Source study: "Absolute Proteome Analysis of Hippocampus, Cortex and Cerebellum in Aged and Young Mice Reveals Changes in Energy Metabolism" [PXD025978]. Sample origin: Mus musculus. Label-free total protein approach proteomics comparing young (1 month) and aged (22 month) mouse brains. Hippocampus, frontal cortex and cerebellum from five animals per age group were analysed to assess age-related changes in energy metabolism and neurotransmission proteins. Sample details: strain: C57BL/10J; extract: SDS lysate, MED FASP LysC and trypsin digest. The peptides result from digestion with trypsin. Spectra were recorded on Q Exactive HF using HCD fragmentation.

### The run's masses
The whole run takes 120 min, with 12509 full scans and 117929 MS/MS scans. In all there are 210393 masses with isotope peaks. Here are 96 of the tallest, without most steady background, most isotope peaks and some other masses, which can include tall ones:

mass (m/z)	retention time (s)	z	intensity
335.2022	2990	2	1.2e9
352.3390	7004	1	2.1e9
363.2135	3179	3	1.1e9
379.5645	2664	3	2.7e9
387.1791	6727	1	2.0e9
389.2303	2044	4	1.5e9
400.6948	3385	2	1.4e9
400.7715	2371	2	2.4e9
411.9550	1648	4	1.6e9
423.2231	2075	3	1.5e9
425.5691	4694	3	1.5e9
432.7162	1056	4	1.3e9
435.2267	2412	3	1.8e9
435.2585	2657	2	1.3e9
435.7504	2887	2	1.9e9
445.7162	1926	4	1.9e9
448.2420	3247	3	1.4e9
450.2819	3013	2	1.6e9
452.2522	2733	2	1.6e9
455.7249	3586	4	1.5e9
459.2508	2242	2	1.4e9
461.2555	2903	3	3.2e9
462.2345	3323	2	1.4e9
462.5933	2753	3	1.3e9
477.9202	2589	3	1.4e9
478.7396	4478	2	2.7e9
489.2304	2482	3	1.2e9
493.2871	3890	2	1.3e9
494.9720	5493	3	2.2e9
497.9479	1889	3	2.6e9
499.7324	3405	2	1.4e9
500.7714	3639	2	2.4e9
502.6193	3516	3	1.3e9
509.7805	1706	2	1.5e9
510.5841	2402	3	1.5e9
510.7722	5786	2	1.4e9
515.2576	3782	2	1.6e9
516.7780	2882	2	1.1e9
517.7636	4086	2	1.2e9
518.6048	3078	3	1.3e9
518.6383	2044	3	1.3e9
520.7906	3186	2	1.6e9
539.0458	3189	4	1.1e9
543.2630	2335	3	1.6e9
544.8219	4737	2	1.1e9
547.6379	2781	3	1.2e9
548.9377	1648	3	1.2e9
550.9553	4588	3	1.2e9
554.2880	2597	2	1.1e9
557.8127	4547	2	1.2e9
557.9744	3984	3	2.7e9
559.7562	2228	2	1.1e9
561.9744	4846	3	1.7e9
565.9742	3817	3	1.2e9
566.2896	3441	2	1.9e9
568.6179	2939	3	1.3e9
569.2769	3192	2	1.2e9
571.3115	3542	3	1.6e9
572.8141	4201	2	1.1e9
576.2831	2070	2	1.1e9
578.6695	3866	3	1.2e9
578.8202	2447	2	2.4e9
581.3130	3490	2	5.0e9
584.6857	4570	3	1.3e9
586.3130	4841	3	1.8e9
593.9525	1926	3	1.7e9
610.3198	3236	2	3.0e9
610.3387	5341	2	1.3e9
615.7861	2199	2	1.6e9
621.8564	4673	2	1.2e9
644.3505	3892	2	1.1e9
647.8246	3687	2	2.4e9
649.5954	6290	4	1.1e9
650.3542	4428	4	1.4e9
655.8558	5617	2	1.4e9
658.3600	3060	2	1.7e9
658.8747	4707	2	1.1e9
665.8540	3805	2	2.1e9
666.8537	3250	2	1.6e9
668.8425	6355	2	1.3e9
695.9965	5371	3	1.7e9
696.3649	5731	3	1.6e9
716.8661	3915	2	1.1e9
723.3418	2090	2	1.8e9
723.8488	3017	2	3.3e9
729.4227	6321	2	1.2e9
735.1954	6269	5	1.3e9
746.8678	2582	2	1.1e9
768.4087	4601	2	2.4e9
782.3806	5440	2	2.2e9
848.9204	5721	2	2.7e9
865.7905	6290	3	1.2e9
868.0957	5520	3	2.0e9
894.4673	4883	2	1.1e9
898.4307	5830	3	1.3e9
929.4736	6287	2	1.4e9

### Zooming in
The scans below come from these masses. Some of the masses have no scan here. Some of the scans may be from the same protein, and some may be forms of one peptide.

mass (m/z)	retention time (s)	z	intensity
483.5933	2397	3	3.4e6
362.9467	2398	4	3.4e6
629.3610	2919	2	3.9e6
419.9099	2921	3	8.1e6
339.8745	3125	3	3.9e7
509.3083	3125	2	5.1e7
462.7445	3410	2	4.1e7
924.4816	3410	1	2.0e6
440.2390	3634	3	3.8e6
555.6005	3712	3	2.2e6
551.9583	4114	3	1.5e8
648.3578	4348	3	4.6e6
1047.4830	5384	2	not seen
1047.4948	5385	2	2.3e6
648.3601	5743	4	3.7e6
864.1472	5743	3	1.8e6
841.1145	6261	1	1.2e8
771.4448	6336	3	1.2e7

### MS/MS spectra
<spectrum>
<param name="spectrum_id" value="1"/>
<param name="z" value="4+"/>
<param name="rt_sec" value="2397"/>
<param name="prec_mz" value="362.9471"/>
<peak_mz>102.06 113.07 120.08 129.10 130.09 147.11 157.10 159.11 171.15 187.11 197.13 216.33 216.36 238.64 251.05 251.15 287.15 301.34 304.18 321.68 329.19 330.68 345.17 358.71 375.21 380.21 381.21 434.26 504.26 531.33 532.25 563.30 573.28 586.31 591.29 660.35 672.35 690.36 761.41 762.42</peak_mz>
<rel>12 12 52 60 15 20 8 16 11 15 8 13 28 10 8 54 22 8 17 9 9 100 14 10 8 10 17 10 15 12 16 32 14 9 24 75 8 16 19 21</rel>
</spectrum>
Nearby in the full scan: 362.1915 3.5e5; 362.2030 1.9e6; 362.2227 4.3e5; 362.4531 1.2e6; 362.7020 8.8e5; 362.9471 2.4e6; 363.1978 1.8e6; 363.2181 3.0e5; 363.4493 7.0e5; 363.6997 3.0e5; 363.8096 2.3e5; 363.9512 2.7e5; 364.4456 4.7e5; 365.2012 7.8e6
Ions assigned: immonium E = 102.06; immonium F = 120.08; y1-H2O = 129.10; y1-NH3 = 130.09; y1 = 147.11; internal-SV-CO = 159.11; internal-SV = 187.11; internal-VP = 197.13; b2-NH3 = 287.15; b2 = 304.18; y5-H2O++ = 321.68; y5++ = 330.68; b3 = 375.21; y6++ = 380.21; y3 = 434.26; b4 = 504.26; y4 = 563.30; b5-H2O = 573.28; b10++ = 586.31; b5 = 591.29; y5 = 660.35; b6-H2O = 672.35; b6 = 690.36
Candidate: FRAESVVPERMK (0.99)
Protein: Diphosphomevalonate decarboxylase (Mvd, Q99JF5)

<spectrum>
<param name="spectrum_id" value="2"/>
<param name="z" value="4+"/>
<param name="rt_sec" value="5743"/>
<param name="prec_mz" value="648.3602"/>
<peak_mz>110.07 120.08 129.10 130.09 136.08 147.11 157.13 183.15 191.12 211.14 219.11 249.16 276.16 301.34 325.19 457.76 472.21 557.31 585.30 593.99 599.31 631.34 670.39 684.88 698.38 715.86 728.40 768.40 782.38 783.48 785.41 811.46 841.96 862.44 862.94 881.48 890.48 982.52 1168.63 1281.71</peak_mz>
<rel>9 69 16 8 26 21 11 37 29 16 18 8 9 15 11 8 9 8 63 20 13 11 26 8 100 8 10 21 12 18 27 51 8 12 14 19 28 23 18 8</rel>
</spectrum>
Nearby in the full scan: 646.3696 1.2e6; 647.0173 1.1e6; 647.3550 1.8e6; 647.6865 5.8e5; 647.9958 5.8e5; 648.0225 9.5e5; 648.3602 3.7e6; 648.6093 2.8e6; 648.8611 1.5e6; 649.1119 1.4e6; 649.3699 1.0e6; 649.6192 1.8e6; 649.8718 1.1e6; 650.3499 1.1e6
Ions assigned: immonium H = 110.07; y1-H2O = 129.10; y1-NH3 = 130.09; y1 = 147.11; internal-LP-CO = 183.15; internal-LP = 211.14; internal-PIN = 325.19; b4 = 472.21; a5 = 557.31; b5 = 585.30; y16+++ = 593.99; y5 = 631.34; a6 = 670.39; y12++ = 684.88; b6 = 698.38; y6 = 768.40; y14++ = 785.41; b7 = 811.46; y15++ = 841.96; y7 = 881.48; y16++ = 890.48; y8 = 982.52; y10 = 1168.63; y11 = 1281.71
Candidate: RDEALILPINSSLSVTLHQDQLK (0.99)
Protein: Diphosphomevalonate decarboxylase (Mvd, Q99JF5)

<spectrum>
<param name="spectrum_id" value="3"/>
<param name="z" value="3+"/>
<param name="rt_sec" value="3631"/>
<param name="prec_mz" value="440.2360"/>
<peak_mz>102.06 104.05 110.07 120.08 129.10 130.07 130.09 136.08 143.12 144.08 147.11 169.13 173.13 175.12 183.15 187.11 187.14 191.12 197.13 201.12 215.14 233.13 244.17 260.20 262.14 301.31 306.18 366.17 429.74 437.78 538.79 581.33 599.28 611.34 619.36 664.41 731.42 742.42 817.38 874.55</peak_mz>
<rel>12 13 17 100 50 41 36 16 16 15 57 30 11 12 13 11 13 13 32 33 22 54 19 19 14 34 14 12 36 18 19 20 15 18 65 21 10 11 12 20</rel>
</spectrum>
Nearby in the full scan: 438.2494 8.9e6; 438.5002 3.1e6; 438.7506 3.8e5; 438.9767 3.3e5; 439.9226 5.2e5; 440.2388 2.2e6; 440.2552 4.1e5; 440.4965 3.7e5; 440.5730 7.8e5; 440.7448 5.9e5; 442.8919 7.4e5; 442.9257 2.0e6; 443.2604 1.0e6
Ions assigned: a1 = 102.06; immonium F = 120.08; y1-H2O = 129.10; y1-NH3 = 130.09; y1 = 147.11; a2 = 215.14; y2 = 260.20; y7++ = 429.74; y9++ = 538.79; internal-PRTDE = 599.28
Candidate: EIAFPRTDELK (0.75)
Protein: AMSH-like protease (Stambpl1, Q76N33), if the peptide is right

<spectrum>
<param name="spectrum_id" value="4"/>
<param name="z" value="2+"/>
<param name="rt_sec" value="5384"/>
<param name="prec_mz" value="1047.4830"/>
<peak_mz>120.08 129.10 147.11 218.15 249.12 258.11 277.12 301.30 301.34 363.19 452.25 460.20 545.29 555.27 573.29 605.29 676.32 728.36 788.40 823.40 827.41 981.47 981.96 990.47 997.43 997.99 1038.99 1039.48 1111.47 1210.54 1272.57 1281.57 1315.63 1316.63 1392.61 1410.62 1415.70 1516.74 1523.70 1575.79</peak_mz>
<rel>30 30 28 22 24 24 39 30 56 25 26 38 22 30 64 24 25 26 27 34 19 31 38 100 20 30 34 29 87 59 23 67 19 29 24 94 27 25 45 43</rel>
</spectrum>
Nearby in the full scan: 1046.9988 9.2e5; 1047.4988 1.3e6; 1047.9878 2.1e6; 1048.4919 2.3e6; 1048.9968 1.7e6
Ions assigned: immonium F = 120.08; y1-H2O = 129.10; y1 = 147.11; y3 = 363.19; y5 = 605.29; y6 = 676.32; y7 = 823.40; y11 = 1315.63; y11 isotope = 1316.63
Candidate: DPNDHTVCYLLFANQSEK (0.90)
Protein: NADH-cytochrome b5 reductase 3 (Cyb5r3, Q9DCN2)

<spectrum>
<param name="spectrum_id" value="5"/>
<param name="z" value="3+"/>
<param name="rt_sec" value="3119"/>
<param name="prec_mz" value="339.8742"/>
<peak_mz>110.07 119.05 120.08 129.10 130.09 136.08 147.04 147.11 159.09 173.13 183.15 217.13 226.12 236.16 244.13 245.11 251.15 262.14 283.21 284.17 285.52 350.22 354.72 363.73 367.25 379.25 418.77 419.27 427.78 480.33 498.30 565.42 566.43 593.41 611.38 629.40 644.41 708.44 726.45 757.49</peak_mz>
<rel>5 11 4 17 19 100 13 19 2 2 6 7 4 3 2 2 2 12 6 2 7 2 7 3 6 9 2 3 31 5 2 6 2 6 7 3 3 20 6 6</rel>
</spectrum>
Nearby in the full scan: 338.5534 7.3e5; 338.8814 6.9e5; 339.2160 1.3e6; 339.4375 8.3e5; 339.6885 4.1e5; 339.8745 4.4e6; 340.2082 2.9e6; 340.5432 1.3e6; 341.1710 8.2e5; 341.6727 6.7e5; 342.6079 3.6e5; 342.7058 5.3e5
Ions assigned: y1-H2O = 129.10; y1-NH3 = 130.09; immonium Y = 136.08; y1 = 147.11; y2-H2O = 244.13; y2-NH3 = 245.11; y2 = 262.14; y7+++ = 285.52; internal-PLR = 367.25; y6++ = 379.25; y7-H2O++ = 418.77; y7++ = 427.78; internal-PLRL = 480.33; internal-RLID = 498.30; internal-PLRLI = 593.41; y5 = 644.41; internal-PLRLID = 708.44; y6 = 757.49
Candidate: YPLRLIDK (0.99)
Protein: NADH-cytochrome b5 reductase 3 (Cyb5r3, Q9DCN2)

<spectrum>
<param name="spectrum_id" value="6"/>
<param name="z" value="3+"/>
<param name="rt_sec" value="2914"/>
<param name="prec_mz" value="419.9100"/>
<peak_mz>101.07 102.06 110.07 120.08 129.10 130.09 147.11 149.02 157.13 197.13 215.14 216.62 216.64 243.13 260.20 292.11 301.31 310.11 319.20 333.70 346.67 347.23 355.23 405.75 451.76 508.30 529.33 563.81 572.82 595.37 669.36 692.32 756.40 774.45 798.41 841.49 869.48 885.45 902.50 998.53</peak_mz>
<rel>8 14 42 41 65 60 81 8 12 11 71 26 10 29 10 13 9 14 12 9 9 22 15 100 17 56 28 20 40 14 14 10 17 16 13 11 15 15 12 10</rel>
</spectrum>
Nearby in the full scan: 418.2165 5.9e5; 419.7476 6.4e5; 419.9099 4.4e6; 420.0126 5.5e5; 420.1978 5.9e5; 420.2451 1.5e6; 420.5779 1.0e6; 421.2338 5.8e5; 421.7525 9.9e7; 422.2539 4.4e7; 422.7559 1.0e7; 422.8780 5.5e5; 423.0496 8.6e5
Ions assigned: immonium Q = 101.07; immonium E = 102.06; y1-H2O = 129.10; y1-NH3 = 130.09; y1 = 147.11; a2 = 215.14; b2 = 243.13; y2 = 260.20; y3 = 347.23; y8++ = 451.76; y9++ = 508.30; y10-H2O++ = 563.81; y10++ = 572.82; y7 = 774.45; y8 = 902.50; b9 = 998.53
Candidate: LELQGRVDSLK (0.99)
Protein: Early endosome antigen 1 (Eea1, Q8BL66)

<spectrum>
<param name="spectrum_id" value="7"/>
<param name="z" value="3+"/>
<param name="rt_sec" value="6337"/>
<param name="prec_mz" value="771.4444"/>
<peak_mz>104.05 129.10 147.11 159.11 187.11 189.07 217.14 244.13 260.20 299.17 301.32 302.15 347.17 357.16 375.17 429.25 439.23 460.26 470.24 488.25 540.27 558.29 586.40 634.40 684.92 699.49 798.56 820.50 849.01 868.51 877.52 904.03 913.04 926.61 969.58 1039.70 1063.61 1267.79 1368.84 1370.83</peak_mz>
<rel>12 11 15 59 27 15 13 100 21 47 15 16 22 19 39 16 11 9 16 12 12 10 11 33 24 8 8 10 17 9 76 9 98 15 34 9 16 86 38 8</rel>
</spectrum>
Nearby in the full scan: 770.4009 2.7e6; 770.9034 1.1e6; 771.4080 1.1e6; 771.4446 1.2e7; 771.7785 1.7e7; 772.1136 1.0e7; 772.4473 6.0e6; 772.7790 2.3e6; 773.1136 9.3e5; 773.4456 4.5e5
Ions assigned: immonium M = 104.05; y1-H2O = 129.10; y1 = 147.11; a2 = 159.11; b2 = 187.11; internal-GM = 189.07; b3 = 244.13; y2 = 260.20; internal-IAGG = 299.17; internal-GMI = 302.15; a4 = 347.17; b4-H2O = 357.16; b4 = 375.17; a5 = 460.26; b5-H2O = 470.24; b5 = 488.25; y5 = 586.40; y11++ = 634.40; y12++ = 684.92; y6 = 699.49; y7 = 798.56; y15++ = 820.50; y16++ = 849.01; y17-H2O++ = 868.51; y17++ = 877.52; y18-H2O++ = 904.03; y18++ = 913.04; y8 = 926.61; y19++ = 969.58; y9 = 1039.70; y21++ = 1063.61; y11 = 1267.79; y12 = 1368.84
Candidate: SVGMIAGGTGITPMLQVIRAVLK (0.99)
Protein: NADH-cytochrome b5 reductase 3 (Cyb5r3, Q9DCN2)

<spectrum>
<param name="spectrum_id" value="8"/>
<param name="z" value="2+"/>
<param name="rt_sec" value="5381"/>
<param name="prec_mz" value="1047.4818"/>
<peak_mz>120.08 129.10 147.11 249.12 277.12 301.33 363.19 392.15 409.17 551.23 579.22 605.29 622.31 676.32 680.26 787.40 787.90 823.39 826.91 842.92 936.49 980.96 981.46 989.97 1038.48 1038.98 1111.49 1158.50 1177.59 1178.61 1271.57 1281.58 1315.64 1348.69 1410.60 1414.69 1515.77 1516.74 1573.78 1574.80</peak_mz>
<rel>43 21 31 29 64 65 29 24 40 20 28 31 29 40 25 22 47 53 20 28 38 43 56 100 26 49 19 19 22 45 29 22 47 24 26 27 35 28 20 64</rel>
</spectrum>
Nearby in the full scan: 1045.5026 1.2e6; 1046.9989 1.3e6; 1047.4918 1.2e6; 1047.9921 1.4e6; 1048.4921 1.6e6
Same precursor as scan 4 and at about the same time. Shared peaks include that scan's y1, y3, y5, y6, y7 and y11.
Ions assigned: immonium F = 120.08; y1-H2O = 129.10; y1 = 147.11; y3 = 363.19; b5 = 579.22; y5 = 605.29; y6 = 676.32; b6 = 680.26; y7 = 823.39; y14++ = 826.91; y8 = 936.49; y17-H2O++ = 980.96; y17-NH3++ = 981.46; y17++ = 989.97; prec-H2O++ = 1038.48; prec-NH3++ = 1038.98; b10 = 1158.50; b11 = 1271.57; y11 = 1315.64; y12 = 1414.69; y13 = 1515.77
Candidate: DPNDHTVCYLLFANQSEK (0.99)
Protein: NADH-cytochrome b5 reductase 3 (Cyb5r3, Q9DCN2)

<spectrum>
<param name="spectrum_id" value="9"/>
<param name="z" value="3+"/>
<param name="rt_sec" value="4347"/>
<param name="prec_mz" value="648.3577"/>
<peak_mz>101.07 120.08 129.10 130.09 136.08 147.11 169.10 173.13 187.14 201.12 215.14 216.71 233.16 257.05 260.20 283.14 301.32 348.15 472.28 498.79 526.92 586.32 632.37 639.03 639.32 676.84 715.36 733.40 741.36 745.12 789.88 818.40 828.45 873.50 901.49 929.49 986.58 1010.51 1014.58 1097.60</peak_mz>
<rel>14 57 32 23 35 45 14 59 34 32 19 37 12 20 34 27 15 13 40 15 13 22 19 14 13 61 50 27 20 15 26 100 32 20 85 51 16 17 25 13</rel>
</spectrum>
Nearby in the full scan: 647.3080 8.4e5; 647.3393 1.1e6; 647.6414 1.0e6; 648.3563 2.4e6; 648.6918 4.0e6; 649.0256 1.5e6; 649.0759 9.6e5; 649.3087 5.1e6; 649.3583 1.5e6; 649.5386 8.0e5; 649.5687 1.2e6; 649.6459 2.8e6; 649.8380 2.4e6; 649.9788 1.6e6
Ions assigned: immonium Q = 101.07; immonium F = 120.08; y1-H2O = 129.10; y1-NH3 = 130.09; y1 = 147.11; internal-PA = 169.10; internal-IT-CO = 187.14; internal-IT = 215.14; a2 = 233.16; y2 = 260.20; y4 = 472.28; y5 = 586.32; y6 = 715.36; b6 = 733.40; y7 = 828.45; a8 = 873.50; b8 = 901.49; y8 = 929.49; a9 = 986.58; b9 = 1014.58
Candidate: LFQRSTPAITLENPDIK (0.99)
Protein: NADH-cytochrome b5 reductase 3 (Cyb5r3, Q9DCN2)

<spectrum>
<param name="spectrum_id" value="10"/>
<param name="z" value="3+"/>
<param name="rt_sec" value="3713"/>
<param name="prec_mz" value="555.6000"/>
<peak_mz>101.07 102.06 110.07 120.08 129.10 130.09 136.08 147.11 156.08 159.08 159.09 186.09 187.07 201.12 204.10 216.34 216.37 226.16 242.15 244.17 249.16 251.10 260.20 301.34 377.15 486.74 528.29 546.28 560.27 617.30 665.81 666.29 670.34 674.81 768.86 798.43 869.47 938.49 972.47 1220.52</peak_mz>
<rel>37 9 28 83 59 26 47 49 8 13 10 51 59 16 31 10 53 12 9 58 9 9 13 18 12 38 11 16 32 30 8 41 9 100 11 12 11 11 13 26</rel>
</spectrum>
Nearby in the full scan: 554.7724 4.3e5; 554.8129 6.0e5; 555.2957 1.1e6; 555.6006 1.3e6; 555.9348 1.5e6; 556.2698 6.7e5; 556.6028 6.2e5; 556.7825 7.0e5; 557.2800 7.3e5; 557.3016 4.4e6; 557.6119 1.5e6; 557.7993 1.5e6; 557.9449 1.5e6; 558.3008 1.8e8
Ions assigned: immonium Q = 101.07; immonium F = 120.08; y2-H2O = 186.09; y2-NH3 = 187.07; y2 = 204.10; b2 = 226.16; internal-LQ = 242.15; internal-FND = 377.15; b9++ = 486.74; b10++ = 560.27; b11++ = 617.30; b12-H2O++ = 665.81; b12-NH3++ = 666.29; b12++ = 674.81; b7 = 798.43; b8 = 869.47; b9 = 972.47
Candidate: KPVRVCDACFNDLQG (0.99)
Protein: Early endosome antigen 1 (Eea1, Q8BL66)

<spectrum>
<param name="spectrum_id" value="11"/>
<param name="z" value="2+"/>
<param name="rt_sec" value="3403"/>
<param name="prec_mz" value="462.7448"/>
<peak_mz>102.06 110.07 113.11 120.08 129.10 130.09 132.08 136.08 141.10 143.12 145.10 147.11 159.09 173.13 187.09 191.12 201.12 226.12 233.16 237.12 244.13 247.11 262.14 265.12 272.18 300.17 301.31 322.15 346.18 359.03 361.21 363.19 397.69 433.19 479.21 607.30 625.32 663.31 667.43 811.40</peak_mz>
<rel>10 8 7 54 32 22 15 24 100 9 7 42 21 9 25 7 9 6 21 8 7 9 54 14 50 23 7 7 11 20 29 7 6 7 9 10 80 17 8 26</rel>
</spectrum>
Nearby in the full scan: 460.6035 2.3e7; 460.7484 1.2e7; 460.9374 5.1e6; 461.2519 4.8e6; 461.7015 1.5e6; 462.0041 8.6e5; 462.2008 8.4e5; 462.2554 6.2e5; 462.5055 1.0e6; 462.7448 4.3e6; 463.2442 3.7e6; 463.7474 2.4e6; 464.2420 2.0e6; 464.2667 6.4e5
Ions assigned: y1-H2O = 129.10; y1-NH3 = 130.09; immonium Y = 136.08; y1 = 147.11; immonium W = 159.09; internal-TV-CO = 173.13; internal-TV = 201.12; internal-YT-CO = 237.12; y2-H2O = 244.13; internal-YT-H2O = 247.11; y2 = 262.14; internal-YT = 265.12; a2 = 272.18; b2 = 300.17; y3 = 361.21; y6-NH3++ = 397.69; internal-YTVD = 479.21; y5-H2O = 607.30; y5 = 625.32; y6 = 811.40
Candidate: LWYTVDK (0.85)
Protein: NADH-cytochrome b5 reductase 3 (Cyb5r3, Q9DCN2)

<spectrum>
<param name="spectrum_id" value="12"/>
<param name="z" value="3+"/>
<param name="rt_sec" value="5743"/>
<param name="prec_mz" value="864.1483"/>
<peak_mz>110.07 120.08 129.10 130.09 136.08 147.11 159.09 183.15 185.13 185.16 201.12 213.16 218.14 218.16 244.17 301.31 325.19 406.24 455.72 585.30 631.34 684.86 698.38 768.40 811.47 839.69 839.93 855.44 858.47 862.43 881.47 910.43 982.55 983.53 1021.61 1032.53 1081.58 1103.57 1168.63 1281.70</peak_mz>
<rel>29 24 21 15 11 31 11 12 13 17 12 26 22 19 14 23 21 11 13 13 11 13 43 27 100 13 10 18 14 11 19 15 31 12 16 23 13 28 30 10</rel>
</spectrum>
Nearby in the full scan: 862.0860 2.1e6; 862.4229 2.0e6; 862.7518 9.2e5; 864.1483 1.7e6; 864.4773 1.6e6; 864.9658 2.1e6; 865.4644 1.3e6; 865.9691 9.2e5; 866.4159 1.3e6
Same neutral mass as scan 2, in a different charge state and at about the same time. Shared peaks include scan 2's b6, b7, y1, y5, y6, y7, y10 and y11.
Ions assigned: immonium H = 110.07; y1-H2O = 129.10; y1-NH3 = 130.09; y1 = 147.11; internal-AL = 185.13; internal-SL = 201.12; internal-PIN = 325.19; b7++ = 406.24; b5 = 585.30; y5 = 631.34; b6 = 698.38; y6 = 768.40; b7 = 811.47; prec-NH3+++ = 858.47; y7 = 881.47; y8 = 982.55; b9 = 1021.61; y9 = 1081.58; y10 = 1168.63; y11 = 1281.70
Candidate: RDEALILPINSSLSVTLHQDQLK (0.99)
Protein: Diphosphomevalonate decarboxylase (Mvd, Q99JF5)

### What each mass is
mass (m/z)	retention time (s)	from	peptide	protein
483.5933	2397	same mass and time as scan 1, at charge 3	FRAESVVPERMK	Mvd
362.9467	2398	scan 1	FRAESVVPERMK	Mvd
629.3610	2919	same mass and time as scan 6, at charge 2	LELQGRVDSLK	Eea1
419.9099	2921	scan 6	LELQGRVDSLK	Eea1
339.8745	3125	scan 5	YPLRLIDK	Cyb5r3
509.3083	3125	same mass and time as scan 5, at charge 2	YPLRLIDK	Cyb5r3
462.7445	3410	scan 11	LWYTVDK	Cyb5r3
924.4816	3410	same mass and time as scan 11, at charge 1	LWYTVDK	Cyb5r3
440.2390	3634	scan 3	EIAFPRTDELK (uncertain)	Stambpl1, if the peptide is right
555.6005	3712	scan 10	KPVRVCDACFNDLQG	Eea1
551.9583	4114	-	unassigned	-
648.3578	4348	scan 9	LFQRSTPAITLENPDIK	Cyb5r3
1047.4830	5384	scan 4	DPNDHTVCYLLFANQSEK	Cyb5r3
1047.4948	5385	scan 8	DPNDHTVCYLLFANQSEK	Cyb5r3
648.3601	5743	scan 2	RDEALILPINSSLSVTLHQDQLK	Mvd
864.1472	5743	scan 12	RDEALILPINSSLSVTLHQDQLK	Mvd
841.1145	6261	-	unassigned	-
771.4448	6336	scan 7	SVGMIAGGTGITPMLQVIRAVLK	Cyb5r3

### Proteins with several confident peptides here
- Scans 1, 2 and 12: 2 peptides of Diphosphomevalonate decarboxylase (Mvd, Q99JF5). These scans cover residues 28-50 and 228-239 of its 401 residues.
- Scans 4, 5, 7, 8, 9 and 11: 5 peptides of NADH-cytochrome b5 reductase 3 (Cyb5r3, Q9DCN2). These scans cover residues 26-50, 174-214 and 235-241 of its 301 residues.
- Scans 6 and 10: 2 peptides of Early endosome antigen 1 (Eea1, Q8BL66). These scans cover residues 1173-1183 and 1397-1411 of its 1411 residues.